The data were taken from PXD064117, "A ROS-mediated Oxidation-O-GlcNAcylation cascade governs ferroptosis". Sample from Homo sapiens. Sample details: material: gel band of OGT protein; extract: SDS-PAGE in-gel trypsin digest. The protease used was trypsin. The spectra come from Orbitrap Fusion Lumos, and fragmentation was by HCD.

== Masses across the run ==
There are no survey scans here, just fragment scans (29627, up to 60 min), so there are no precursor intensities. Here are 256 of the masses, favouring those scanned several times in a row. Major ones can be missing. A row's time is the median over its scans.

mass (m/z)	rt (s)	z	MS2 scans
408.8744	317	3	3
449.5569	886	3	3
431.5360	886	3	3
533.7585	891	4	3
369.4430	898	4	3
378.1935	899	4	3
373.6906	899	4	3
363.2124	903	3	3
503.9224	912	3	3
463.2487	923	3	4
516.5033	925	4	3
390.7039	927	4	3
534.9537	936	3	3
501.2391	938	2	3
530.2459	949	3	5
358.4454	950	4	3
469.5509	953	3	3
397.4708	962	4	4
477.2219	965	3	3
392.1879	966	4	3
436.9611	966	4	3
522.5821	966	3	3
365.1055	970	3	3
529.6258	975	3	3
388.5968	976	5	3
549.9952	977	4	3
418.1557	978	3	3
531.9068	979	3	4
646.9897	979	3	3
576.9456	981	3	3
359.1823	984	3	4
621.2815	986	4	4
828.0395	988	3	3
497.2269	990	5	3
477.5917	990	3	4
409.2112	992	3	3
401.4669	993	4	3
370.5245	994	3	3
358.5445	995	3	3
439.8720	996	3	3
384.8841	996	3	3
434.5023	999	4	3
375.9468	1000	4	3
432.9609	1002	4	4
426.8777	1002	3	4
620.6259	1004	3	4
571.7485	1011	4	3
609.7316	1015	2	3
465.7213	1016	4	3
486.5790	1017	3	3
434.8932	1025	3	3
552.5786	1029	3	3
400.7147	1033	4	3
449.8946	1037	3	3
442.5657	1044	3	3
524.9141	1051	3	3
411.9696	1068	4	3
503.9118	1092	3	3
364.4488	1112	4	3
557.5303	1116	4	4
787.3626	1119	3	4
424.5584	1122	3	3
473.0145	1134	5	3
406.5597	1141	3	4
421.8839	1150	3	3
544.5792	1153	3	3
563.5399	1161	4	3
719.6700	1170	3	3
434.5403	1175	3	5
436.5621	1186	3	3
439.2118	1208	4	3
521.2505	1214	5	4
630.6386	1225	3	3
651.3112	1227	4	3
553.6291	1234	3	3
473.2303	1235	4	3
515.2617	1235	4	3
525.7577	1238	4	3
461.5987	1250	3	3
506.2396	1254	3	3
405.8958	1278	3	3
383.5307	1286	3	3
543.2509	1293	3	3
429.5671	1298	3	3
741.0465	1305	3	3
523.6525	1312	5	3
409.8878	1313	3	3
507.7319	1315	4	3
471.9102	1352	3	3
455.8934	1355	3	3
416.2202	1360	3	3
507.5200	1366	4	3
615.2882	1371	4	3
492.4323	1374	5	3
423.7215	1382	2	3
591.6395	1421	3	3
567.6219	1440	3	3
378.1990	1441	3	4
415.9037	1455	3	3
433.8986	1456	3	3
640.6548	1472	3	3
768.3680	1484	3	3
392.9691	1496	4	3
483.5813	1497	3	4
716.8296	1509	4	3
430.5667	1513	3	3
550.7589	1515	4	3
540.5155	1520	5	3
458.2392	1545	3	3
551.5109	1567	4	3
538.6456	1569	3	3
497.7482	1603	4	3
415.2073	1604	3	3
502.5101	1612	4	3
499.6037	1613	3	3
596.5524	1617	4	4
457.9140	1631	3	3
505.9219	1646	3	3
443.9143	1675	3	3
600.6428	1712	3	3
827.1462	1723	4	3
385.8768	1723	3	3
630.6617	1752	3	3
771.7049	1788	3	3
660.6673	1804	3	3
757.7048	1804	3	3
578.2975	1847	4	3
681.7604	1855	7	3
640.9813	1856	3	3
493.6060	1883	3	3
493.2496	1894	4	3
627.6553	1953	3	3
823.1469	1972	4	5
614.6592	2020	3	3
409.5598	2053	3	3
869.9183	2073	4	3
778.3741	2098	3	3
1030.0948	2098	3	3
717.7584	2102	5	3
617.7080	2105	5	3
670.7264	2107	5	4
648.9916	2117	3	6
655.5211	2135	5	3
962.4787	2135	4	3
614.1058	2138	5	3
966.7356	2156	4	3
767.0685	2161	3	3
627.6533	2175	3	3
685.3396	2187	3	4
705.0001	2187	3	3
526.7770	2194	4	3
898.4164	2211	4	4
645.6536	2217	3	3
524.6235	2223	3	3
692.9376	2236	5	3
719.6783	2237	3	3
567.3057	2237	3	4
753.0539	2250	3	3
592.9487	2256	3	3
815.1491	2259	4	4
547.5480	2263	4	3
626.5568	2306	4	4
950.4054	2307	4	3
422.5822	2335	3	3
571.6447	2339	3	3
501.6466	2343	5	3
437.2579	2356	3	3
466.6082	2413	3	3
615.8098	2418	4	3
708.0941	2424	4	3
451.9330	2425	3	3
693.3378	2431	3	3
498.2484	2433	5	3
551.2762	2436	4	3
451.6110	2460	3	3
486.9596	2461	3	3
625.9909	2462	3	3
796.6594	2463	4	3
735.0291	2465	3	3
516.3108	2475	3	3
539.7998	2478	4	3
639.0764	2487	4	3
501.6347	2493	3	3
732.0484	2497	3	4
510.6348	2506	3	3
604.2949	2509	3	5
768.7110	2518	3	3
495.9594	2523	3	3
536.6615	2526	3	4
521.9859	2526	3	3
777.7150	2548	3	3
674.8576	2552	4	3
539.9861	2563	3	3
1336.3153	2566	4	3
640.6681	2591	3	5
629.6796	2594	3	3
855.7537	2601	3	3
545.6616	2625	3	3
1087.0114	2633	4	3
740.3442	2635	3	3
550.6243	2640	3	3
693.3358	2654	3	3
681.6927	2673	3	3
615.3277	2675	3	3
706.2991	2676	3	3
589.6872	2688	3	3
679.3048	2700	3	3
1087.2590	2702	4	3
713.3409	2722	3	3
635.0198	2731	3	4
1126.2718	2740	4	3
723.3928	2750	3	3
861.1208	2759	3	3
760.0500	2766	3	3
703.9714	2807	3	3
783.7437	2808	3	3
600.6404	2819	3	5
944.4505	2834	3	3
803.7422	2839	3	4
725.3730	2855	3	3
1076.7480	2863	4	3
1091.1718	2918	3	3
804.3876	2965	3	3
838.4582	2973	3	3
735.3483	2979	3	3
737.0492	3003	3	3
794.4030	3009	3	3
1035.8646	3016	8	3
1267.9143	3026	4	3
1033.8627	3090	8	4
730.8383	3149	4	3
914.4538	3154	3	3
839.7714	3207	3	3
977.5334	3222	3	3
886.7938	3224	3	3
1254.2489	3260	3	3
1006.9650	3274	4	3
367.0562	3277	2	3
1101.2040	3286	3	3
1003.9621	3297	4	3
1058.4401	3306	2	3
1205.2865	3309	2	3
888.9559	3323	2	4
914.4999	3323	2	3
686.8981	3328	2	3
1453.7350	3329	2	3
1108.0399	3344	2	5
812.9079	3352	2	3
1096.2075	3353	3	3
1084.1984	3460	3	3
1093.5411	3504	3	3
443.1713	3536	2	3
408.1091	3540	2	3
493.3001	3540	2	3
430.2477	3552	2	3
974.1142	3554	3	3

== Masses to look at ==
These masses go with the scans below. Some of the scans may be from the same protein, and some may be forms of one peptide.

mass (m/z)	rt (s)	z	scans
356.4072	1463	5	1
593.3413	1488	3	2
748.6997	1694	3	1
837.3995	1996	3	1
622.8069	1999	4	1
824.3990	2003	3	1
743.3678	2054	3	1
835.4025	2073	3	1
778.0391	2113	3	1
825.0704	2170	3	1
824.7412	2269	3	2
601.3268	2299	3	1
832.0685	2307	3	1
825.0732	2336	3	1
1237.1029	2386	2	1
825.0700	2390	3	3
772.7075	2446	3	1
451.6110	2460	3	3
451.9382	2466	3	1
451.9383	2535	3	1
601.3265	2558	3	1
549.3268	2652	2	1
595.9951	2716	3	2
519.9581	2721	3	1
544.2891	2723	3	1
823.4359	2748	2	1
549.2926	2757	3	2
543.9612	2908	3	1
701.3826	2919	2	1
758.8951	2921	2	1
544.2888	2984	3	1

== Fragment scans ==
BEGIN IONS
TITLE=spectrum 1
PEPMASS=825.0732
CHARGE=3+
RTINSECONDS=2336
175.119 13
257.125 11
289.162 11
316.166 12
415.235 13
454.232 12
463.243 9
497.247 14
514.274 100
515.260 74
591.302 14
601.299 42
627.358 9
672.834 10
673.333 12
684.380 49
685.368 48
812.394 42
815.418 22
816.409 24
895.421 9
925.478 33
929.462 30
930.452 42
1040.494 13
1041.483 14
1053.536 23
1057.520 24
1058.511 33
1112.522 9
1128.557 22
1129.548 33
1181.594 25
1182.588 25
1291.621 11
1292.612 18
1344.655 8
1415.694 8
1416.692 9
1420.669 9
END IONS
Best hit: FPAVGEPNIQQYAQN[Deamidated]MGLPQNR
Match confidence: 0.85
Next best: FPAVGEPNIQQYAQ[Deamidated]NMGLPQNR, 0.10
Positional isomers that this scan does not fully resolve.
Protein: UDP-N-acetylglucosamine--peptide N-acetylglucosaminyltransferase 110 kDa subunit (OGT, O15294)
Interpreted peaks under the best match: y4 514.274; y6 684.380; b6 601.299; y8 930.452; b8 812.394; y9 1058.511; y10 1129.548; b9 925.478; b11 M+1 1182.588; b11 1181.594; b10 1053.536; y7 815.418; y11 1292.612; y4-NH3 497.247; y9-NH3 1041.483; b4 415.235; y1 175.119; int(EPNI) 454.232; b3 316.166; y2 289.162; int(QQ) 257.125; y12 1420.669; y5 627.358; b13 M+1 1416.692; y10-NH3 1112.522; b13 1415.694; b12 1344.655

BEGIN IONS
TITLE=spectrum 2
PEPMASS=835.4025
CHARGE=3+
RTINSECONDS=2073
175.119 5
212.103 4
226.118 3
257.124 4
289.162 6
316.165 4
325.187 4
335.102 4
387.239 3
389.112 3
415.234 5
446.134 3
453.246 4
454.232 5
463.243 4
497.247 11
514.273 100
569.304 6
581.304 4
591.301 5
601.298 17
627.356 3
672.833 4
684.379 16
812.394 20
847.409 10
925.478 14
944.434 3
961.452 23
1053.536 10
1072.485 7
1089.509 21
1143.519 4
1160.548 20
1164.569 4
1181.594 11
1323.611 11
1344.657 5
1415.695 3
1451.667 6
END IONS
Relative to scan 1, the neutral mass is about 30.99 Da heavier. Recurring here: that scan's b11, b12, b13, y1, y2, y4, y5 and y6. Shifted by that mass: that scan's y8 to 961.452, y9 to 1089.509, y10 to 1160.548, y11 to 1323.611, y12 to 1451.667.
Best hit: FPAVGEPNIQQYAQNM[Dioxidation]GLPQNR
Match confidence: 0.90
Protein: UDP-N-acetylglucosamine--peptide N-acetylglucosaminyltransferase 110 kDa subunit (OGT, O15294)
Interpreted peaks: y4 514.273; y8 961.452; y9 1089.509; y10 1160.548; b8 812.394; b6 601.298; y6 684.379; b9 925.478; y11 1323.611; b11 1181.594; y4-NH3 497.247; b10 1053.536; y7 847.409; y9-NH3 1072.485; y2 289.162; y12 1451.667; y1 175.119; int(EPNI) 454.232; b12 1344.657; b4 415.234; int(NM[Dioxidation]G) 335.102; int(QQ) 257.124; y10-NH3 1143.519; int(PNIQ) 453.246; int(PN) 212.103; int(PNI) 325.187; b3 316.165; b11-NH3 1164.569; int(PNIQQ) 581.304; b13 1415.695; int(PQ) 226.118; y5 627.356; y8-NH3 944.434; a4 387.239

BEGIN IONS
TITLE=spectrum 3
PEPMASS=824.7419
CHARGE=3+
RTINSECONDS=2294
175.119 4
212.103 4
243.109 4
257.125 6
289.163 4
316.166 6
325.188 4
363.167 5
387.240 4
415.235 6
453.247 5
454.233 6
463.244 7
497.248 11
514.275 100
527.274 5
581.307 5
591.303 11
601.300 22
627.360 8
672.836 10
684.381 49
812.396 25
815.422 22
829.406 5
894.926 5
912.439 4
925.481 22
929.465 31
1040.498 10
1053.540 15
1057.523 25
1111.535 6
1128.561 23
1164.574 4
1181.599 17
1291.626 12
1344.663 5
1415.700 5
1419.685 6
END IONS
Relative to scan 1, the neutral mass is about 0.99 Da lighter. Shared peaks include scan 1's b12, b13, y1, y2, y4, y5, y6 and y7. Moved by the same mass: that scan's y8 to 929.465, y9 to 1057.523, y10 to 1128.561, y11 to 1291.626, y12 to 1419.685.
Best hit: FPAVGEPNIQQYAQNMGLPQNR
Match confidence: 0.90
Next best: PFAVGEPNIQQYAQNMGLPQNR, 0.10
These differ by one swap of neighbours.
Protein: UDP-N-acetylglucosamine--peptide N-acetylglucosaminyltransferase 110 kDa subunit (OGT, O15294)
Interpreted peaks under the best match: y4 514.275; y6 684.381; y8 929.465; b8 812.396; y9 1057.523; y10 1128.561; b6 601.300; y7 815.422; b9 925.481; b11 1181.599; b10 1053.540; y11 1291.626; y4-NH3 497.248; y9-NH3 1040.498; y5 627.360; b4 415.235; int(EPNI) 454.233; b3 316.166; y12 1419.685; int(QQ) 257.125; y10-NH3 1111.535; b13 1415.700; int(PNIQQ) 581.307; b12 1344.663; int(QYA) 363.167; int(PNIQ) 453.247; a4 387.240; int(PNI) 325.188; y2 289.163; int(QN) 243.109; int(PN) 212.103; y1 175.119; y8-NH3 912.439; b11-NH3 1164.574

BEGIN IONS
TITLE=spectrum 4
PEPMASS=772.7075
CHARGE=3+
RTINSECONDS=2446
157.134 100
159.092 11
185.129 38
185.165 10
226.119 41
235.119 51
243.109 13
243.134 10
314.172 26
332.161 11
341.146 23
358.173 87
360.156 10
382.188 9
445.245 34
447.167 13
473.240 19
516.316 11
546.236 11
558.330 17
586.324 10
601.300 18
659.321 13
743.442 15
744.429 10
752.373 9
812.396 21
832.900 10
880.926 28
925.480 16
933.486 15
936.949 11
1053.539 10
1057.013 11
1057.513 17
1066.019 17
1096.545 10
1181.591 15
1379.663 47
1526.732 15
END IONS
Against scan 3, the neutral mass is about 156.10 Da lighter. The peaks in common include that scan's b6, b8, b9, b10 and b11. Moved by the same mass: scan 3's y4 to 358.173 (y3 here), y7 to 659.321 (y6 here).
Best hit: FPAVGEPNIQQYAQNMGLPQN
Match confidence: 0.90
Protein: UDP-N-acetylglucosamine--peptide N-acetylglucosaminyltransferase 110 kDa subunit (OGT, O15294)
Interpreted peaks: y3 358.173; y3-NH3 341.146; b8 812.396; b6 601.300; b9 925.480; b11 1181.591; b14-NH3 1526.732; y6 659.321; y2-H2O 243.109; b10 1053.539

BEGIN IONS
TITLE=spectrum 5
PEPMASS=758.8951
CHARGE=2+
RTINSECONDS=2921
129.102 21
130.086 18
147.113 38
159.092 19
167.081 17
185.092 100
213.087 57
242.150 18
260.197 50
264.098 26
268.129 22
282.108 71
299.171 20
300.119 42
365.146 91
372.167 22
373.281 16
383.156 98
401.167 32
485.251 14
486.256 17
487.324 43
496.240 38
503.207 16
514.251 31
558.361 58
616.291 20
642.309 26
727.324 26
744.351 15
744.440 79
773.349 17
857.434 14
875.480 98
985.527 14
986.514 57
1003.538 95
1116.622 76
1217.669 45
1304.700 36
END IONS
Best hit: DPSTLQMWANILK
Match confidence: 0.99
Protein: UDP-N-acetylglucosamine--peptide N-acetylglucosaminyltransferase 110 kDa subunit (OGT, O15294)
Interpreted peaks: a2 185.092; y7 875.480; b4-H2O 383.156; y8 1003.538; y6 744.440; y9 1116.622; b3-H2O 282.108; y5 558.361; b2 213.087; y8-NH3 986.514; y2 260.197; y10 1217.669; y4 487.324; b3 300.119; y1 147.113; b5-H2O 496.240; y11 1304.700; b4 401.167; b5 514.251; b6 642.309; int(WAN) 372.167; y1-H2O 129.102; int(ANI) 299.171; Imm-W 159.092; int(LQ) 242.150; y1-NH3 130.086; a5 486.256; b7 773.349; int(MWAN) 503.207; y3 373.281; int(WANI) 485.251

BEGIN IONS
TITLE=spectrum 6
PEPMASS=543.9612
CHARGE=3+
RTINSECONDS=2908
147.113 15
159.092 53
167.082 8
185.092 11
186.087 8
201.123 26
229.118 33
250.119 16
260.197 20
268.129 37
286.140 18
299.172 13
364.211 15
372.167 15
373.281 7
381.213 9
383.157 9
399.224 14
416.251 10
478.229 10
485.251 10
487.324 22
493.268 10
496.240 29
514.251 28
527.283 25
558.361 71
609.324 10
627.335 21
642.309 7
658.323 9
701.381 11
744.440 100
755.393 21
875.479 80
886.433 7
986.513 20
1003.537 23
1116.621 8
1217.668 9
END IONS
Against scan 5, the neutral mass is about 113.09 Da heavier. Shared peaks include that scan's y3, y4, y5, y6, y7, y8, y9 and y10. Moved by the same mass: scan 5's b4 to 514.251 (b5 here), b5 to 627.335 (b6 here), b6 to 755.393 (b7 here), b7 to 886.433 (b8 here).
Best hit: IDPSTLQMWANILK
Match confidence: 0.99
Protein: UDP-N-acetylglucosamine--peptide N-acetylglucosaminyltransferase 110 kDa subunit (OGT, O15294)
Interpreted peaks: y6 744.440; y7 875.479; y5 558.361; Imm-W 159.092; int(PST-H2O) 268.129; b2 229.118; b5-H2O 496.240; b5 514.251; a2 201.123; int(PSTLQ) 527.283; y8 1003.537; y4 487.324; b6 627.335; b7 755.393; y8-NH3 986.513; y2 260.197; int(PST) 286.140; int(WAN) 372.167; y1 147.113; y6-NH3++ 364.211; int(PSTL) 399.224; int(ANI) 299.172; int(PS) 185.092; y12++ 701.381; int(WANI) 485.251; b6-H2O 609.324; int(PSTLQM) 658.323; y10 1217.668; y9 1116.621; int(PS-H2O) 167.082; int(AN) 186.087; y3 373.281; b8 886.433

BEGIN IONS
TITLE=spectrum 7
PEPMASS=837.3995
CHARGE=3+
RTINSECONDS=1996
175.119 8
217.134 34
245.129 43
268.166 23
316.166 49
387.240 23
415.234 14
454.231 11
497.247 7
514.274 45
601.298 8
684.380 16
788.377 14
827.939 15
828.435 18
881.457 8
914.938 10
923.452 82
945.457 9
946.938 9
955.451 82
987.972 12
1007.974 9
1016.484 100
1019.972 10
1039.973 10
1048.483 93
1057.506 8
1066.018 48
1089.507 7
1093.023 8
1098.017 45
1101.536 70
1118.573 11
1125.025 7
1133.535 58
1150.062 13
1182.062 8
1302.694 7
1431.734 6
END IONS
Best hit: unassigned

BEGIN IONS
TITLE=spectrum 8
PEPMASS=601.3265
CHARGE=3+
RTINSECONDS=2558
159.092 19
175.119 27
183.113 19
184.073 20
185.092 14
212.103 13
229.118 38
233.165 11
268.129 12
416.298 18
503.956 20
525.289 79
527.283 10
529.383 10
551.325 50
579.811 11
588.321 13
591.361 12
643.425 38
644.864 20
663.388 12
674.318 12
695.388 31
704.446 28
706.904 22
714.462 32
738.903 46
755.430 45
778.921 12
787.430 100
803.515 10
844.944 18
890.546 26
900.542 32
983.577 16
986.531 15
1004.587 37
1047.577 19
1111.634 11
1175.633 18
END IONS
Relative to scan 6, the neutral mass is about 172.10 Da heavier. The peaks in common include that scan's b2. Moved by the same mass, divided by the ion's charge: scan 6's y7 to 1047.577 (y8 here), y8 to 1175.633 (y9 here), y12++ to 787.430 (y13++ here).
Best hit: IDPSTLQM[Oxidation]WANILKR
Match confidence: 0.99
Protein: UDP-N-acetylglucosamine--peptide N-acetylglucosaminyltransferase 110 kDa subunit (OGT, O15294)
Interpreted peaks: y13++ 787.430; y13+++ 525.289; y12++ 738.903; y13-CH4SO++ 755.430; b2 229.118; y5 643.425; y7 900.542; y6 714.462; y11++ 695.388; y1 175.119; y12-CH4SO++ 706.904; y10++ 644.864; y8 1047.577; Imm-W 159.092; y9 1175.633; y3 416.298; y14++ 844.944; y8-CH4SO 983.577; int(PS) 185.092; y9++ 588.321; y13-NH3++ 778.921; y11-CH4SO++ 663.388; int(PSTLQM[Oxidation]) 674.318; y9-NH3++ 579.811; y9-CH4SO 1111.634; int(PSTLQ) 527.283; y4 529.383

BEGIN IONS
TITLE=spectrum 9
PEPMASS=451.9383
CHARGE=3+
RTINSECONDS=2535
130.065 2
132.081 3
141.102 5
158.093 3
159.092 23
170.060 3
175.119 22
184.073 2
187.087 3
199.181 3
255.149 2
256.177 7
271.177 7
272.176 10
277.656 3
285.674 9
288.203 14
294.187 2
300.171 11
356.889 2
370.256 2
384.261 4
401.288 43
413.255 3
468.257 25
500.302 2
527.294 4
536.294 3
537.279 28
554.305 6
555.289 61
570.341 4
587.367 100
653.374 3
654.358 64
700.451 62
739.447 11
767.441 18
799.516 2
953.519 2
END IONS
Best hit: RVPN[Deamidated]SVLWLLR
Match confidence: 0.98
Protein: UDP-N-acetylglucosamine--peptide N-acetylglucosaminyltransferase 110 kDa subunit (OGT, O15294)
Interpreted peaks: y4 587.367; b6 654.358; y5 700.451; b5 555.289; y3 401.288; b5-H2O 537.279; b4 468.257; Imm-W 159.092; y1 175.119; b7 767.441; y2 288.203; a7 739.447; int(LW) 300.171; int(LW-CO) 272.176; y4-NH3++ 285.674; y2-NH3 271.177; b2 256.177; a5 527.294; y3-NH3 384.261; y4-NH3 570.341; y1-NH3 158.093; int(LWL) 413.255; y6 799.516; b8 953.519; y4++ 294.187

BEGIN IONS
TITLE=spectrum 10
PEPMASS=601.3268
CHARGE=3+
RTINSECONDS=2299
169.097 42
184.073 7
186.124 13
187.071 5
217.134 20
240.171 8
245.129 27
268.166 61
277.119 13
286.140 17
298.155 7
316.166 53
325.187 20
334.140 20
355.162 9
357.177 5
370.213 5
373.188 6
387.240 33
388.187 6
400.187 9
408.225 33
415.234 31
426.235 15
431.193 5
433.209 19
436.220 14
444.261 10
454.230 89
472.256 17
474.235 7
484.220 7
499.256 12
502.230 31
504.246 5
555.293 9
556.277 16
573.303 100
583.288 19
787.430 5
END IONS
Best hit: IDPSTLQM[Oxidation]WANILKR
Match confidence: 0.60
Protein: UDP-N-acetylglucosamine--peptide N-acetylglucosaminyltransferase 110 kDa subunit (OGT, O15294), if the peptide is right
Interpreted peaks: y13++ 787.430

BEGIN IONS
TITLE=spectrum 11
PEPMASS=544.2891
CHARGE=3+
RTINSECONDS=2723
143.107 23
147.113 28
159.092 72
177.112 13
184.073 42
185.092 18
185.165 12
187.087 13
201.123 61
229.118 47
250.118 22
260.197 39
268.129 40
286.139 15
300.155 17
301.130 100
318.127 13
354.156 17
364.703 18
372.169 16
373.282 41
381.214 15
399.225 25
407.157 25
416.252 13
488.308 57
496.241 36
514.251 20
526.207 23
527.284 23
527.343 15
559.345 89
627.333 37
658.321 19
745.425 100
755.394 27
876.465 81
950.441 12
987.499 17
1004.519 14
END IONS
Against scan 6, this peptide measures about 0.98 Da heavier. Shared peaks include that scan's b2, b5, b6, b7, y1, y2 and y3. Shifted by that mass: that scan's y4 to 488.308, y5 to 559.345, y6 to 745.425, y7 to 876.465, y8 to 1004.519.
Best hit: IDPSTLQMWAN[Deamidated]ILK
Match confidence: 0.99
Protein: UDP-N-acetylglucosamine--peptide N-acetylglucosaminyltransferase 110 kDa subunit (OGT, O15294)
Interpreted peaks: y6 745.425; y5 559.345; y7 876.465; Imm-W 159.092; a2 201.123; y4 488.308; b2 229.118; y3 373.282; int(PST-H2O) 268.129; y2 260.197; b6 627.333; b5-H2O 496.241; y1 147.113; b7 755.394; int(PSTL) 399.225; int(PSTLQ) 527.284; b5 514.251; int(PSTLQM) 658.321; int(PS) 185.092; y6-NH3++ 364.703; y8-NH3 987.499; int(AN[Deamidated]I) 300.155; int(PST) 286.139; y8 1004.519; int(MW) 318.127

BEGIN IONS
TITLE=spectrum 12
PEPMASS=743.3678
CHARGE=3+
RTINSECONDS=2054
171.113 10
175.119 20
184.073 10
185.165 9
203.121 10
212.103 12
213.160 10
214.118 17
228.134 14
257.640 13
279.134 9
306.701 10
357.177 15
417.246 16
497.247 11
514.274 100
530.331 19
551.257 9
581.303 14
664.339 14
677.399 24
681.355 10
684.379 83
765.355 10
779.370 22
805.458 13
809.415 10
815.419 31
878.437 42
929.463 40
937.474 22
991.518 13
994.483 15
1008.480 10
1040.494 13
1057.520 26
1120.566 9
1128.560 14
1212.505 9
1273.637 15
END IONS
Compared with scan 3, the neutral mass is about 244.12 Da lighter. The peaks in common include that scan's y1, y4, y6, y7, y8, y9 and y10. Shifted by that mass: scan 3's b4 to 171.113 (b2 here), b6 to 357.177 (b4 here), b9 to 681.355 (b7 here), b10 to 809.415 (b8 here), b11 to 937.474 (b9 here).
Best hit: AVGEPNIQQYAQNMGLPQNR
Match confidence: 0.99
Protein: UDP-N-acetylglucosamine--peptide N-acetylglucosaminyltransferase 110 kDa subunit (OGT, O15294)
Interpreted peaks: y4 514.274; y6 684.379; y8 929.463; y7 815.419; y9 1057.520; b9 937.474; y1 175.119; b4 357.177; b3 228.134; y10 1128.560; int(PNIQQ) 581.303; y4++ 257.640; y9-NH3 1040.494; int(PN) 212.103; y4-NH3 497.247; b2 171.113; b8 809.415; b7 681.355

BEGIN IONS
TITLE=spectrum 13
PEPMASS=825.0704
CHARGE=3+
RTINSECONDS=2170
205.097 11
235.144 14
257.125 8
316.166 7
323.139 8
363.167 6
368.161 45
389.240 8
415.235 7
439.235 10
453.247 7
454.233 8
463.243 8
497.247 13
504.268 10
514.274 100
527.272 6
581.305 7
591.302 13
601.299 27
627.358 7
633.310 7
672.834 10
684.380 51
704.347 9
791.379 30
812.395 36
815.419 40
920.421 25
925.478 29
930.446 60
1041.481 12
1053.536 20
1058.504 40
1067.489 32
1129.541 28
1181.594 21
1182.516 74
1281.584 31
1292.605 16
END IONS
The same precursor as scan 1, but 3 min earlier. The peaks in common include that scan's y4, y5, y6, y7, y8, y9, y10 and y11.
Best hit: FPAVGEPNIQQYAQN[Deamidated]MGLPQNR
Match confidence: 0.98
Protein: UDP-N-acetylglucosamine--peptide N-acetylglucosaminyltransferase 110 kDa subunit (OGT, O15294)
Interpreted peaks: y4 514.274; y8 930.446; y6 684.380; y9 1058.504; y7 815.419; b8 812.395; b9 925.478; y10 1129.541; b6 601.299; b11 1181.594; b10 1053.536; y11 1292.605; y4-NH3 497.247; y9-NH3 1041.481; int(QQ) 257.125; int(EPNI) 454.233; int(PNIQ) 453.247; b4 415.235; b3 316.166; y5 627.358; int(PNIQQ) 581.305; int(QYA) 363.167

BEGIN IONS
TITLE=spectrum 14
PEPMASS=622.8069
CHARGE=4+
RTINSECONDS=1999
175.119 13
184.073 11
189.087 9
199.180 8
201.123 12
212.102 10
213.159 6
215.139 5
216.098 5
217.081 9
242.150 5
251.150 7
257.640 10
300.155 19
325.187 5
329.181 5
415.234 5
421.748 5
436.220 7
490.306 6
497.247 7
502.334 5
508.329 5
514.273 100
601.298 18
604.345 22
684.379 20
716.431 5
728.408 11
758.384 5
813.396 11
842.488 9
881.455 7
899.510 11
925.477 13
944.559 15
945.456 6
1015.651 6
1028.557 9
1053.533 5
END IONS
Compared with scan 3, this peptide measures about 15.99 Da heavier. The peaks in common include scan 3's b4, b6, b9, b10, y1, y4 and y6. Moved by the same mass: scan 3's y8 to 945.456.
Best hit: FPAVGEPNIQQYAQNM[Oxidation]GLPQNR
Match confidence: 0.90
Protein: UDP-N-acetylglucosamine--peptide N-acetylglucosaminyltransferase 110 kDa subunit (OGT, O15294)
Interpreted peaks: y4 514.273; y6 684.379; b6 601.298; y1 175.119; b9 925.477; int(PN) 212.102; y4++ 257.640; y4-NH3 497.247; y8-CH4SO 881.455; y8 945.456; b10 1053.533; int(PNI) 325.187; int(IQ) 242.150; b4 415.234

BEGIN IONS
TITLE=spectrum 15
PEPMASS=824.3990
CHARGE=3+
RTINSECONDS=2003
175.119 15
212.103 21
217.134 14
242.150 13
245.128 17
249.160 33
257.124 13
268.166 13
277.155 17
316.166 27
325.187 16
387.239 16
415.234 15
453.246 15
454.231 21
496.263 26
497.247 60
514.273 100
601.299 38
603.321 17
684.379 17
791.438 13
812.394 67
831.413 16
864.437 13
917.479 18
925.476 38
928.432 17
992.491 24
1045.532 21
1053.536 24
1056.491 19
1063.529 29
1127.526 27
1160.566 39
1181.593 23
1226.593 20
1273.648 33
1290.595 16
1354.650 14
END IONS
Compared with scan 14, this peptide measures about 17.02 Da lighter. Recurring here: scan 14's b4, b6, b9, b10, y1, y4 and y6. Moved by the same mass: scan 14's y8 to 928.432.
Best hit: FPAVGEPNIQQYAQN[Ammonia-loss]M[Oxidation]GLPQNR
Match confidence: 0.70
Protein: UDP-N-acetylglucosamine--peptide N-acetylglucosaminyltransferase 110 kDa subunit (OGT, O15294), if the peptide is right
Interpreted peaks: y4 514.273; b8 812.394; y4-NH3 497.247; b9 925.476; b6 601.299; y10-CH4SO 1063.529; b3 316.166; y10 1127.526; y4-H2O 496.263; b10 1053.536; y9-CH4SO 992.491; b11 1181.593; int(PN) 212.103; int(EPNI) 454.231; y11-CH4SO 1226.593; y9 1056.491; y6 684.379; b2 245.128; y8 928.432; int(PNI) 325.187; y7 831.413; y11 1290.595; a4 387.239; y1 175.119; b4 415.234; int(PNIQ) 453.246; a2 217.134; y12-CH4SO 1354.650; int(PAV) 268.166; y8-CH4SO 864.437; int(QQ) 257.124; int(IQ) 242.150

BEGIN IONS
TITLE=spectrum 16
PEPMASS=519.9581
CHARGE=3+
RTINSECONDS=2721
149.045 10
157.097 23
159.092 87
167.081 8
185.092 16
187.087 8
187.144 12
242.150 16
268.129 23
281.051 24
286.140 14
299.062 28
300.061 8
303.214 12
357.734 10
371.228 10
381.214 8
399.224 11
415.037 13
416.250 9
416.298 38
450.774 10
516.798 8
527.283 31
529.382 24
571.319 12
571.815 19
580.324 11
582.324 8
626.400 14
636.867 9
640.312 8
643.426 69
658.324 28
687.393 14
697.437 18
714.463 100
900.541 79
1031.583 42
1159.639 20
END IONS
Relative to scan 8, this peptide measures about 244.11 Da lighter. Shared peaks include scan 8's y3, y4, y5, y6 and y7.
Best hit: PSTLQMWANILKR
Match confidence: 0.99
Protein: UDP-N-acetylglucosamine--peptide N-acetylglucosaminyltransferase 110 kDa subunit (OGT, O15294)
Interpreted peaks: y6 714.463; Imm-W 159.092; y7 900.541; y5 643.426; y8 1031.583; y3 416.298; b5 527.283; b6 658.324; y4 529.382; a2 157.097; b3-H2O 268.129; y9 1159.639; y9-NH3++ 571.815; y6-NH3 697.437; b2 185.092; int(LQ) 242.150; y11++ 687.393; y5-NH3 626.400; b3 286.140; y2 303.214; b4 399.224; y9++ 580.324; y6++ 357.734; a4 371.228; y7++ 450.774; y10++ 636.867; b4-H2O 381.214; b6-H2O 640.312; b2-H2O 167.081

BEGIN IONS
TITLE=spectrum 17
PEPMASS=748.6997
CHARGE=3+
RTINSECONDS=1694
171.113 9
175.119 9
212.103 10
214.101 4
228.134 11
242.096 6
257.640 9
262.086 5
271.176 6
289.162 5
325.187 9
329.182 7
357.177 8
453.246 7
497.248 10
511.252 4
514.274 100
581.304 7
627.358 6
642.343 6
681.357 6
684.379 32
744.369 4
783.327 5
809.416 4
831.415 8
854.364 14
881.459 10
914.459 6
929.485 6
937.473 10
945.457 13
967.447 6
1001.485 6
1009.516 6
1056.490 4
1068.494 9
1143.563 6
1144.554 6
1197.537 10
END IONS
Against scan 12, this peptide measures about 16.00 Da heavier. Recurring here: scan 12's b4, b7, b8, b9, y1, y4, y4++ and y6. Moved by the same mass: that scan's y7 to 831.415, y8 to 945.457, y10 to 1144.554.
Best hit: AVGEPNIQQYAQNM[Oxidation]GLPQNR
Match confidence: 0.99
Protein: UDP-N-acetylglucosamine--peptide N-acetylglucosaminyltransferase 110 kDa subunit (OGT, O15294)
Interpreted peaks: y4 514.274; y6 684.379; y8 945.457; b3 228.134; int(PN) 212.103; y8-CH4SO 881.459; b9 937.473; y4-NH3 497.248; b2 171.113; y4++ 257.640; y1 175.119; int(PNI) 325.187; b4 357.177; y7 831.415; a4 329.182; int(PNIQ) 453.246; int(PNIQQ) 581.304; b7 681.357; y10 1144.554; y5 627.358; y9-CH4SO 1009.516; y2 289.162; int(NM[Oxidation]) 262.086; int(PNIQQY) 744.369; b8 809.416; y9-NH3 1056.490

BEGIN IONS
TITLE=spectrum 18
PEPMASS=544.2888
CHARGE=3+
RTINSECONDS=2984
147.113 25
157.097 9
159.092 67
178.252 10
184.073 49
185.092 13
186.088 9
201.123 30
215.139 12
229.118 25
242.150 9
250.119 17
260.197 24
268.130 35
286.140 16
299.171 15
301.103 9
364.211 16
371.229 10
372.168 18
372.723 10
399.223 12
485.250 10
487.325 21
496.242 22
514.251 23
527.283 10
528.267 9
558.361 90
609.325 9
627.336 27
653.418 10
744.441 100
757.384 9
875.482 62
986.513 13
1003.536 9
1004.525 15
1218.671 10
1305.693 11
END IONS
Same precursor as scan 11, but 4 min later. A modification may sit on another residue here, which would move the fragments between the two sites. Recurring here: that scan's b2, b5, b6, y1, y2 and y8.
Best hit: IDPSTLQ[Deamidated]MWANILK
Match confidence: 0.98
Protein: UDP-N-acetylglucosamine--peptide N-acetylglucosaminyltransferase 110 kDa subunit (OGT, O15294)
Interpreted peaks: y6 744.441; y5 558.361; Imm-W 159.092; y7 875.482; int(PST-H2O) 268.130; a2 201.123; b6 627.336; b2 229.118; y1 147.113; y2 260.197; b5 514.251; b5-H2O 496.242; y4 487.325; int(WAN) 372.168; y6-NH3++ 364.211; int(PST) 286.140; y8 1004.525; int(ANI) 299.171; int(PS) 185.092; int(PSTL) 399.223; int(TL) 215.139; y11 1305.693; int(WANI) 485.250; y6++ 372.723; int(PSTLQ[Deamidated]) 528.267; b6-H2O 609.325; int(AN) 186.088; int(PS-CO) 157.097

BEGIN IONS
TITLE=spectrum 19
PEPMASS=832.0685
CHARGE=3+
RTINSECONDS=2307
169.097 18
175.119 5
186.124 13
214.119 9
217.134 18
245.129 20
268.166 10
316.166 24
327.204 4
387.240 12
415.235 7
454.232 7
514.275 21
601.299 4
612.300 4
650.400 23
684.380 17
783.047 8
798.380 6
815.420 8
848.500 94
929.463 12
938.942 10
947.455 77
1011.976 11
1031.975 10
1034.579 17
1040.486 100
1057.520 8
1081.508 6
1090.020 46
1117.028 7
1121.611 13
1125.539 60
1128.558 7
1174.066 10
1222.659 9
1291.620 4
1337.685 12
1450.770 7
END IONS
Against scan 3, this peptide measures about 21.98 Da heavier. Recurring here: that scan's y1, y4, y6, y7, y8, y9, y10 and y11. Moved by the same mass: scan 3's b9 to 947.455.
Best hit: FPAVGEPNIQQYAQNMGLPQNR + a sodium ion in place of a proton (+21.982 Da) (site open)
Match confidence: 0.90
Protein: UDP-N-acetylglucosamine--peptide N-acetylglucosaminyltransferase 110 kDa subunit (OGT, O15294)
Interpreted peaks: y18++ 1040.486; b9 947.455; y20++ 1125.539; y19++ 1090.020; b3 316.166; y4 514.275; b2 245.129; a2 217.134; int(PA) 169.097; y6 684.380; y8 929.463; a4 387.240; y17++ 1011.976; y18-NH3++ 1031.975; int(PAV) 268.166; y21++ 1174.066; y9 1057.520; y21+++ 783.047; y7 815.420; y10 1128.558; y20-NH3++ 1117.028; b4 415.235; y19-NH3++ 1081.508; y1 175.119; y11 1291.620

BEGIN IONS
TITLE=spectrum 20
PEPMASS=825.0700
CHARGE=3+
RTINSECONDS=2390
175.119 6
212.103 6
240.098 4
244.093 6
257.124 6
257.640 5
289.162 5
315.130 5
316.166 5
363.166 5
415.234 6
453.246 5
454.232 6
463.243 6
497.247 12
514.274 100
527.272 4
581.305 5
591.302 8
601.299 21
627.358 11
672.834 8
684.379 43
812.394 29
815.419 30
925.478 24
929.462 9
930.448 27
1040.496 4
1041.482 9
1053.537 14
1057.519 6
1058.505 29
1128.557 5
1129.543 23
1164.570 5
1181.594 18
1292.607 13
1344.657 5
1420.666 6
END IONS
Same precursor as scan 13, but 4 min later. Shared peaks include that scan's y4, y5, y6, y7, y8, y9, y10 and y11.
Best hit: FPAVGEPNIQQYAQN[Deamidated]MGLPQNR
Match confidence: 0.90
Next best: FPAVGEPNIQQYAQ[Deamidated]NMGLPQNR, 0.05
Positional isomers that this scan does not fully resolve.
Protein: UDP-N-acetylglucosamine--peptide N-acetylglucosaminyltransferase 110 kDa subunit (OGT, O15294)
Interpreted peaks under the best match: y4 514.274; y6 684.379; y7 815.419; y9 1058.505; b8 812.394; y8 930.448; b9 925.478; y10 1129.543; b6 601.299; b11 1181.594; b10 1053.537; y11 1292.607; y4-NH3 497.247; y5 627.358; y9-NH3 1041.482; int(EPNI) 454.232; b4 415.234; y12 1420.666; int(QN[Deamidated]) 244.093; int(QQ) 257.124; y1 175.119; int(PN) 212.103; b12 1344.657; b11-NH3 1164.570; int(AQN[Deamidated]) 315.130; y4++ 257.640; int(PNIQ) 453.246; b3 316.166; y2 289.162; int(PNIQQ) 581.305; int(QYA) 363.166

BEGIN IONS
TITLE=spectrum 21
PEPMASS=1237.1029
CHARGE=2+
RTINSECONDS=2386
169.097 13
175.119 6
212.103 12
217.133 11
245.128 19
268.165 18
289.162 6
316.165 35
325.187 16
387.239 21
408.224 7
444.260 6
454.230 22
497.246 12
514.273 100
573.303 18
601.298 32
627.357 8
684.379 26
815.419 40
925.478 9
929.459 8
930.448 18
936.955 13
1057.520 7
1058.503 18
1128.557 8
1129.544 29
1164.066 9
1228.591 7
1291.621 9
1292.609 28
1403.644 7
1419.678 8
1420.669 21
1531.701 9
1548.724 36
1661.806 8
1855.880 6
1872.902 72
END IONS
The same neutral mass as scan 13, at another charge, but 4 min later. The peaks in common include scan 13's y4, y5, y6, y7, y8, y9, y10 and y11.
Best hit: FPAVGEPNIQQYAQN[Deamidated]MGLPQNR
Match confidence: 0.95
Protein: UDP-N-acetylglucosamine--peptide N-acetylglucosaminyltransferase 110 kDa subunit (OGT, O15294)
Interpreted peaks: y4 514.273; y16 1872.902; y7 815.419; y13 1548.724; b3 316.165; b6 601.298; y10 1129.544; y11 1292.609; y6 684.379; int(EPNI) 454.230; y12 1420.669; b2 245.128; a6 573.303; y9 1058.503; int(PAV) 268.165; y8 930.448; int(PNI) 325.187; int(PA) 169.097; y16++ 936.955; y4-NH3 497.246; int(PN) 212.103; a2 217.133; b9 925.478; y13-NH3 1531.701; y5 627.357; y14 1661.806; precursor-NH3++ 1228.591; y12-NH3 1403.644; y16-NH3 1855.880; y1 175.119; y2 289.162

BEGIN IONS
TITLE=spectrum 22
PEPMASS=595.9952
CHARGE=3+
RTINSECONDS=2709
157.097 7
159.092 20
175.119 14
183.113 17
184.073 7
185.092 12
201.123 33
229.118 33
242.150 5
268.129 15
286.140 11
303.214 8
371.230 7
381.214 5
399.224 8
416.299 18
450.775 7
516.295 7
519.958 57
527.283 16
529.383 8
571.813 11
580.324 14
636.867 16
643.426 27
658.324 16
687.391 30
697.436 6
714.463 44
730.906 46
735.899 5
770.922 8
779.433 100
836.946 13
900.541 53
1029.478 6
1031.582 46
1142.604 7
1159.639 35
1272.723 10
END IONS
Against scan 8, the neutral mass is about 15.99 Da lighter. Shared peaks include that scan's b2, y1, y3, y4, y5, y6 and y7. Shifted by that mass, divided by the ion's charge: scan 8's y8 to 1031.582, y9 to 1159.639, y9++ to 580.324, y10++ to 636.867, y11++ to 687.391.
Best hit: IDPSTLQMWANILKR
Match confidence: 0.99
Protein: UDP-N-acetylglucosamine--peptide N-acetylglucosaminyltransferase 110 kDa subunit (OGT, O15294)
Interpreted peaks: y13++ 779.433; y13+++ 519.958; y7 900.541; y8 1031.582; y12++ 730.906; y6 714.463; y9 1159.639; a2 201.123; b2 229.118; y11++ 687.391; y5 643.426; Imm-W 159.092; y3 416.299; int(PSTLQM) 658.324; int(PSTLQ) 527.283; y10++ 636.867; int(PST-H2O) 268.129; y1 175.119; y9++ 580.324; y14++ 836.946; int(PS) 185.092; int(PST) 286.140; y9-NH3++ 571.813; y10 1272.723; y4 529.383; y13-NH3++ 770.922; y2 303.214; int(PSTL) 399.224; int(PS-CO) 157.097; y8++ 516.295; y9-NH3 1142.604; y7++ 450.775; y6-NH3 697.436; int(LQ) 242.150

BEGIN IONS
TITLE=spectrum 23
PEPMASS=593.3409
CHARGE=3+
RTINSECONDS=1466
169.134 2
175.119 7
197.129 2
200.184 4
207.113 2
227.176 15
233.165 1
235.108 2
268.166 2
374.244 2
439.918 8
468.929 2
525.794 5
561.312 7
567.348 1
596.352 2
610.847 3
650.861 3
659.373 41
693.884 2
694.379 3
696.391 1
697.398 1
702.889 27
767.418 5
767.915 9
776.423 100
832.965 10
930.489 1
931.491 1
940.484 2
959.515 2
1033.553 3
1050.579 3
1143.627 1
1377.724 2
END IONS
Best hit: IIFSPVAPKEEHVRR
Match confidence: 0.99
Protein: UDP-N-acetylglucosamine--peptide N-acetylglucosaminyltransferase 110 kDa subunit (OGT, O15294)
Interpreted peaks: y13++ 776.423; y11++ 659.373; y12++ 702.889; b2 227.176; y14++ 832.965; y13-NH3++ 767.915; y9++ 561.312; y1 175.119; y8++ 525.794; y13-H2O++ 767.418; y10++ 610.847; y11-NH3++ 650.861; y12-NH3++ 694.379; y8 1050.579; y8-NH3 1033.553; int(FS-CO) 207.113; int(FS) 235.108; y12+++ 468.929; int(PV-CO) 169.134; int(PV) 197.129; b3 374.244; y12-H2O++ 693.884; int(PVA) 268.166; y5 696.391; y4 567.348

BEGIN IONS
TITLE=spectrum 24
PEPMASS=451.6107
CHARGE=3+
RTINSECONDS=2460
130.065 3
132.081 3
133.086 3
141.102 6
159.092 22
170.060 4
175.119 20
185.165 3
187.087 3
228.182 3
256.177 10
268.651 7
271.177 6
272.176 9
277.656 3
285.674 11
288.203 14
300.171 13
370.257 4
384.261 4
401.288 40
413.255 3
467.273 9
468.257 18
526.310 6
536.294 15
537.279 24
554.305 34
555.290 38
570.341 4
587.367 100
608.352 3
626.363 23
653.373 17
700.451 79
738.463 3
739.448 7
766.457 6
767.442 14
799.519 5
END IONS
Against scan 9, the neutral mass is about 0.98 Da lighter. Recurring here: that scan's b2, y1, y2, y3, y4, y5 and y6. Moved by the same mass: that scan's b4 to 467.273, b5 to 554.305, b6 to 653.373, b7 to 766.457.
Best hit: RVPNSVLWLLR
Match confidence: 0.99
Protein: UDP-N-acetylglucosamine--peptide N-acetylglucosaminyltransferase 110 kDa subunit (OGT, O15294)
Interpreted peaks: y4 587.367; y5 700.451; y3 401.288; b5 554.305; b5-NH3 537.279; Imm-W 159.092; y1 175.119; b8-NH3++ 468.257; b6 653.373; b5-H2O 536.294; y2 288.203; int(LW) 300.171; y4-NH3++ 285.674; b2 256.177; int(LW-CO) 272.176; b4 467.273; b5-H2O++ 268.651; y2-NH3 271.177; a5 526.310; b7 766.457; y6 799.519; y3-NH3 384.261; y4-NH3 570.341; int(LWL) 413.255; a7 738.463; a2 228.182; b5++ 277.656

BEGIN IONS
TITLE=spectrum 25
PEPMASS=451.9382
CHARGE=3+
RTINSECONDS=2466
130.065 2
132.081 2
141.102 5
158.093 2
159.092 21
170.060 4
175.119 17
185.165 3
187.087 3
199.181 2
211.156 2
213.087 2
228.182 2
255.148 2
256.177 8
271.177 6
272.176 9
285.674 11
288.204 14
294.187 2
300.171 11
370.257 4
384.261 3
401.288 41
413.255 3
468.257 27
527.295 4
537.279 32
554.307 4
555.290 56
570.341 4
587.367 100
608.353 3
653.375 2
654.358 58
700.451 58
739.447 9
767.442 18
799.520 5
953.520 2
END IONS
Same precursor as scan 9. Shared peaks include that scan's b8, y1, y2, y3, y4, y4++, y5 and y6.
Best hit: RVPN[Deamidated]SVLWLLR
Match confidence: 0.98
Protein: UDP-N-acetylglucosamine--peptide N-acetylglucosaminyltransferase 110 kDa subunit (OGT, O15294)
Interpreted peaks: y4 587.367; b6 654.358; y5 700.451; b5 555.290; y3 401.288; b5-H2O 537.279; b4 468.257; Imm-W 159.092; b7 767.442; y1 175.119; y2 288.204; y4-NH3++ 285.674; int(LW) 300.171; a7 739.447; int(LW-CO) 272.176; b2 256.177; y2-NH3 271.177; y6 799.520; a5 527.295; y4-NH3 570.341; y3-NH3 384.261; int(LWL) 413.255; b8 953.520; a2 228.182; y4++ 294.187; int(PN[Deamidated]) 213.087; y1-NH3 158.093

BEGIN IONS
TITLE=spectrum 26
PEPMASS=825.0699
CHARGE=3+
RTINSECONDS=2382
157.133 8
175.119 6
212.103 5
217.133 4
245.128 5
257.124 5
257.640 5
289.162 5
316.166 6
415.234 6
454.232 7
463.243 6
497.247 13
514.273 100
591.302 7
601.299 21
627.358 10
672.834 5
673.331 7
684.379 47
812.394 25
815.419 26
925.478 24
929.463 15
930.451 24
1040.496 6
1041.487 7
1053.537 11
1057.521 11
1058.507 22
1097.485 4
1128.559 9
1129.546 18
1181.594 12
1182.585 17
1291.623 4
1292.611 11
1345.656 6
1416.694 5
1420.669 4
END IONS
Same precursor as scan 20 and at about the same time. The peaks in common include that scan's y5, y6, y7, y8, y9, y10, y11 and y12.
Best hit: FPAVGEPNIQQYAQN[Deamidated]MGLPQNR
Match confidence: 0.70
Next best: FPAVGEPNIQQYAQ[Deamidated]NMGLPQNR, 0.30
Positional isomers that this scan does not fully resolve.
Protein: UDP-N-acetylglucosamine--peptide N-acetylglucosaminyltransferase 110 kDa subunit (OGT, O15294)
Interpreted peaks under the best match: y4 514.273; y6 684.379; y7 815.419; b8 812.394; y8 930.451; b9 925.478; y9 1058.507; b6 601.299; y10 1129.546; y4-NH3 497.247; b11 1181.594; y11 1292.611; b10 1053.537; y5 627.358; y9-NH3 1041.487; int(EPNI) 454.232; y1 175.119; b4 415.234; b3 316.166; y2 289.162; int(PN) 212.103; y4++ 257.640; b2 245.128; int(QQ) 257.124; y12 1420.669; a2 217.133

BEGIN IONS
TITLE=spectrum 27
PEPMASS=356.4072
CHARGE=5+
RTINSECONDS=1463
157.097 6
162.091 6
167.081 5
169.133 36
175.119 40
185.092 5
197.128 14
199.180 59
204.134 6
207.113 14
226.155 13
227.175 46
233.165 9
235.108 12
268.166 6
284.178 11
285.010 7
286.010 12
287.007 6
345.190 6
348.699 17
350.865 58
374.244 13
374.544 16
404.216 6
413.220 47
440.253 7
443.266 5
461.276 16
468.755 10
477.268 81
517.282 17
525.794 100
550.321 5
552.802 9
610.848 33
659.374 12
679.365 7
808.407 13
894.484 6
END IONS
Same neutral mass as scan 23, in a different charge state and at about the same time. Shared peaks include scan 23's b2, b3, y1, y8++, y10++ and y11++.
Best hit: IIFSPVAPKEEHVRR
Match confidence: 0.99
Protein: UDP-N-acetylglucosamine--peptide N-acetylglucosaminyltransferase 110 kDa subunit (OGT, O15294)
Interpreted peaks: y8++ 525.794; y7++ 477.268; a2 199.180; y8+++ 350.865; y6++ 413.220; b2 227.175; y1 175.119; int(PV-CO) 169.133; y10++ 610.848; y8-NH3++ 517.282; y5++ 348.699; b4 461.276; y9+++ 374.544; int(PV) 197.128; int(FS-CO) 207.113; b3 374.244; int(PK) 226.155; y6-NH3 808.407; int(FS) 235.108; y11++ 659.374; y4++ 284.178; y7-NH3++ 468.755; y9-NH3++ 552.802; y5-NH3 679.365; int(PVA) 268.166; y6-H2O++ 404.216; int(SP-CO) 157.097; y4-NH3 550.321; int(SP) 185.092; b4-H2O 443.266; int(SP-H2O) 167.081

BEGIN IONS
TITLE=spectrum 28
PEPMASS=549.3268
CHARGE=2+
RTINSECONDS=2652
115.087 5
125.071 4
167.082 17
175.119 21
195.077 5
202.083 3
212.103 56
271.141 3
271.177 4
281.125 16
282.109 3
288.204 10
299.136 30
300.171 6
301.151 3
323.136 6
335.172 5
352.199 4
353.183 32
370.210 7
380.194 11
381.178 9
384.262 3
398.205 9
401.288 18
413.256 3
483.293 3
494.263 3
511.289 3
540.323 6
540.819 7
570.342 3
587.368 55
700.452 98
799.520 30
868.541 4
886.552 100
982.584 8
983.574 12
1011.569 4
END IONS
Against scan 24, this peptide measures about 255.17 Da lighter. Recurring here: that scan's y1, y2, y3, y4, y5 and y6. Shifted by that mass: that scan's b4 to 212.103 (b2 here), b5 to 299.136 (b3 here), b6 to 398.205 (b4 here), b7 to 511.289 (b5 here).
Best hit: PNSVLWLLR
Match confidence: 0.99
Protein: UDP-N-acetylglucosamine--peptide N-acetylglucosaminyltransferase 110 kDa subunit (OGT, O15294)
Interpreted peaks: y7 886.552; y5 700.452; b2 212.103; y4 587.368; b3 299.136; y6 799.520; y1 175.119; y3 401.288; b3-H2O 281.125; y8-NH3 983.574; b4-H2O 380.194; y2 288.204; b4 398.205; b4-NH3 381.178; y8-H2O 982.584; precursor-NH3++ 540.819; a4 370.210; precursor-H2O++ 540.323; int(LW) 300.171; b2-NH3 195.077; y7-H2O 868.541; y2-NH3 271.177; a5 483.293; int(NS) 202.083; int(NSV) 301.151; int(LWL) 413.256; b5 511.289; b5-NH3 494.263; b3-NH3 282.109; y4-NH3 570.342; y3-NH3 384.262; a3 271.141

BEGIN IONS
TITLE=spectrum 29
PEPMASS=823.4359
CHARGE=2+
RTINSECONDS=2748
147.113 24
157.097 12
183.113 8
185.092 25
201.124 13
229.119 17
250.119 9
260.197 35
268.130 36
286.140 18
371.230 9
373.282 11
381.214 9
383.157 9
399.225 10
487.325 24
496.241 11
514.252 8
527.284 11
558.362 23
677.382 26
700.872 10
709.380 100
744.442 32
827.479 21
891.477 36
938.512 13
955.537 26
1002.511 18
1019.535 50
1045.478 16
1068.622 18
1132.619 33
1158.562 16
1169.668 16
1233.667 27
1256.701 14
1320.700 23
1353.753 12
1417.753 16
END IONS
Against scan 6, the neutral mass is about 16.00 Da heavier. The peaks in common include that scan's b2, b5, y1, y2, y3, y4, y5 and y6. Shifted by that mass, divided by the ion's charge: scan 6's y7 to 891.477, y8 to 1019.535, y9 to 1132.619, y10 to 1233.667, y12++ to 709.380.
Best hit: IDPSTLQM[Oxidation]WANILK
Match confidence: 0.99
Protein: UDP-N-acetylglucosamine--peptide N-acetylglucosaminyltransferase 110 kDa subunit (OGT, O15294)
Interpreted peaks: y12++ 709.380; y8 1019.535; y7 891.477; int(PST-H2O) 268.130; y2 260.197; y9 1132.619; y6 744.442; y10 1233.667; y12-CH4SO++ 677.382; y8-CH4SO 955.537; int(PS) 185.092; y4 487.325; y1 147.113; y11 1320.700; y5 558.362; y7-CH4SO 827.479; y9-CH4SO 1068.622; int(PST) 286.140; y8-NH3 1002.511; b2 229.119; y10-CH4SO 1169.668; y12 1417.753; y11-CH4SO 1256.701; a2 201.124; int(PS-CO) 157.097; y12-CH4SO 1353.753; int(PSTLQ) 527.284; b5-H2O 496.241; y3 373.282; int(PSTL) 399.225; y12-NH3++ 700.872; b5 514.252

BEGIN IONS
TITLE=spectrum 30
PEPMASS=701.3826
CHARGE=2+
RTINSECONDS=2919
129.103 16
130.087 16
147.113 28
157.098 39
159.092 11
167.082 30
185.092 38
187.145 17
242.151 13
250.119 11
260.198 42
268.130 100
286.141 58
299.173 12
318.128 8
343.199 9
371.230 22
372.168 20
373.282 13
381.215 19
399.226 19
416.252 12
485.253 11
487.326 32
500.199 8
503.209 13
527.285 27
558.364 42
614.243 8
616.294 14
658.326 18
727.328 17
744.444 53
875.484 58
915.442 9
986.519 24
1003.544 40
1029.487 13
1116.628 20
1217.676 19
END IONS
Relative to scan 5, the neutral mass is about 115.02 Da lighter. Recurring here: that scan's y3, y4, y5, y6, y7, y8, y9 and y10. Moved by the same mass: that scan's b3 to 185.092 (b2 here), b4 to 286.141 (b3 here), b5 to 399.226 (b4 here), b6 to 527.285 (b5 here), b7 to 658.326 (b6 here).
Best hit: PSTLQMWANILK
Match confidence: 0.99
Protein: UDP-N-acetylglucosamine--peptide N-acetylglucosaminyltransferase 110 kDa subunit (OGT, O15294)
Interpreted peaks: b3-H2O 268.130; y7 875.484; b3 286.141; y6 744.444; y5 558.364; y2 260.198; y8 1003.544; a2 157.098; b2 185.092; y4 487.326; b2-H2O 167.082; y1 147.113; b5 527.285; y8-NH3 986.519; a4 371.230; int(WAN) 372.168; y9 1116.628; b4-H2O 381.215; b4 399.226; y10 1217.676; b6 658.326; y1-H2O 129.103; y1-NH3 130.087; int(LQ) 242.151; b9 1029.487; int(MWAN) 503.209; y3 373.282; int(ANI) 299.173; int(WANI) 485.253; Imm-W 159.092; b8 915.442; int(TLQ) 343.199; int(MW) 318.128

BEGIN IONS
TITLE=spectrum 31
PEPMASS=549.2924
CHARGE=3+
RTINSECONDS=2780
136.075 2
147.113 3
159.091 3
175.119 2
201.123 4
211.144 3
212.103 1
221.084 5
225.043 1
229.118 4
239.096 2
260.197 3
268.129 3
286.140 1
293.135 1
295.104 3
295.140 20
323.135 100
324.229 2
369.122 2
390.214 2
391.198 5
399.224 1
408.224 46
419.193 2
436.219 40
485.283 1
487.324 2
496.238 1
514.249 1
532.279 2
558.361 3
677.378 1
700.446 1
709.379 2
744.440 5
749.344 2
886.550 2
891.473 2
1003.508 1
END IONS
The same neutral mass as scan 29, at another charge. Recurring here: scan 29's b5, y1, y2, y4, y5, y6, y7 and y12++.
Best hit: IDPSTLQM[Oxidation]WANILK
Match confidence: 0.90
Protein: UDP-N-acetylglucosamine--peptide N-acetylglucosaminyltransferase 110 kDa subunit (OGT, O15294)
Interpreted peaks: y6 744.440; a2 201.123; b2 229.118; y1 147.113; Imm-W 159.091; y5 558.361; y2 260.197; y12++ 709.379; y7 891.473; y4 487.324; b5-H2O 496.238; y12-CH4SO++ 677.378; b5 514.249

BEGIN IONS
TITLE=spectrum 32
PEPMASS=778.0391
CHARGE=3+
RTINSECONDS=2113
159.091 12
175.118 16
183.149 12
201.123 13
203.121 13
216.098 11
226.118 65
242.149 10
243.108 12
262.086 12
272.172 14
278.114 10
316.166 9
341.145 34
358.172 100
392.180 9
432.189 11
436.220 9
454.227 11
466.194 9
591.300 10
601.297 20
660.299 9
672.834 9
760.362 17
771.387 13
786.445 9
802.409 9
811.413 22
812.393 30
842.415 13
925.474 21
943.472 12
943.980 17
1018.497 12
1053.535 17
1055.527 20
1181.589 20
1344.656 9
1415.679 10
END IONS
Against scan 4, the neutral mass is about 15.99 Da heavier. Recurring here: that scan's b6, b8, b9, b10, b11 and y3.
Best hit: FPAVGEPNIQQYAQNM[Oxidation]GLPQN
Match confidence: 0.90
Protein: UDP-N-acetylglucosamine--peptide N-acetylglucosaminyltransferase 110 kDa subunit (OGT, O15294)
Interpreted peaks: y3 358.172; int(PQ) 226.118; y3-NH3 341.145; b8 812.393; b9 925.474; b11 1181.589; b6 601.297; b10 1053.535; y2-H2O 243.108; int(NM[Oxidation]) 262.086; y4-NH3 454.227; int(NM[Oxidation]GL) 432.189; int(IQ) 242.149; b3 316.166; b12 1344.656

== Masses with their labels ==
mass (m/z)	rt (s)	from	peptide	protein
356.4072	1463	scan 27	IIFSPVAPKEEHVRR	OGT
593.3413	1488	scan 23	IIFSPVAPKEEHVRR	OGT
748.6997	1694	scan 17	AVGEPNIQQYAQNM[Oxidation]GLPQNR	OGT
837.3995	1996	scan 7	unknown	-
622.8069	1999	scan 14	FPAVGEPNIQQYAQNM[Oxidation]GLPQNR	OGT
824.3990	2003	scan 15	FPAVGEPNIQQYAQN[Ammonia-loss]M[Oxidation]GLPQNR (uncertain)	OGT, if the peptide is right
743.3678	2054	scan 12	AVGEPNIQQYAQNMGLPQNR	OGT
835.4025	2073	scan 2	FPAVGEPNIQQYAQNM[Dioxidation]GLPQNR	OGT
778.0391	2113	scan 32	FPAVGEPNIQQYAQNM[Oxidation]GLPQN	OGT
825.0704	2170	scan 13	FPAVGEPNIQQYAQN[Deamidated]MGLPQNR	OGT
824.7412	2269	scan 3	FPAVGEPNIQQYAQNMGLPQNR	OGT
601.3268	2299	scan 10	IDPSTLQM[Oxidation]WANILKR (uncertain)	OGT, if the peptide is right
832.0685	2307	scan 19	FPAVGEPNIQQYAQNMGLPQNR, carrying a sodium ion in place of a proton (+21.982 Da) at an undetermined site	OGT
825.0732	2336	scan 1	FPAVGEPNIQQYAQN[Deamidated]MGLPQNR (site uncertain)	OGT
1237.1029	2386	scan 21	FPAVGEPNIQQYAQN[Deamidated]MGLPQNR	OGT
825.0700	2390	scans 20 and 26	FPAVGEPNIQQYAQN[Deamidated]MGLPQNR (site uncertain)	OGT
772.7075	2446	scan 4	FPAVGEPNIQQYAQNMGLPQN	OGT
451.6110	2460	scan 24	RVPNSVLWLLR	OGT
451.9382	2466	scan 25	RVPN[Deamidated]SVLWLLR	OGT
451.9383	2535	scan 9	RVPN[Deamidated]SVLWLLR	OGT
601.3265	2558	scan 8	IDPSTLQM[Oxidation]WANILKR	OGT
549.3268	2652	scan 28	PNSVLWLLR	OGT
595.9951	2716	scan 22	IDPSTLQMWANILKR	OGT
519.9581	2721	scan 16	PSTLQMWANILKR	OGT
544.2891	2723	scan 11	IDPSTLQMWAN[Deamidated]ILK	OGT
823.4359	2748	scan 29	IDPSTLQM[Oxidation]WANILK	OGT
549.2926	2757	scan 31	IDPSTLQM[Oxidation]WANILK	OGT
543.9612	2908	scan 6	IDPSTLQMWANILK	OGT
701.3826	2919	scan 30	PSTLQMWANILK	OGT
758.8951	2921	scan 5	DPSTLQMWANILK	OGT
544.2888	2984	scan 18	IDPSTLQ[Deamidated]MWANILK	OGT

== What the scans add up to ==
- Scans 1, 2, 3, 4, 5, 6, 8, 9, 11, 12, 13, 14, 16, 17, 18, 19, 20, 21, 22, 23, 24, 25, 26, 27, 28, 29, 30, 31 and 32: 11 peptides of UDP-N-acetylglucosamine--peptide N-acetylglucosaminyltransferase 110 kDa subunit (OGT, O15294). These scans cover residues 853-914 of its 1046 residues. Scans 10 and 15 may belong here too.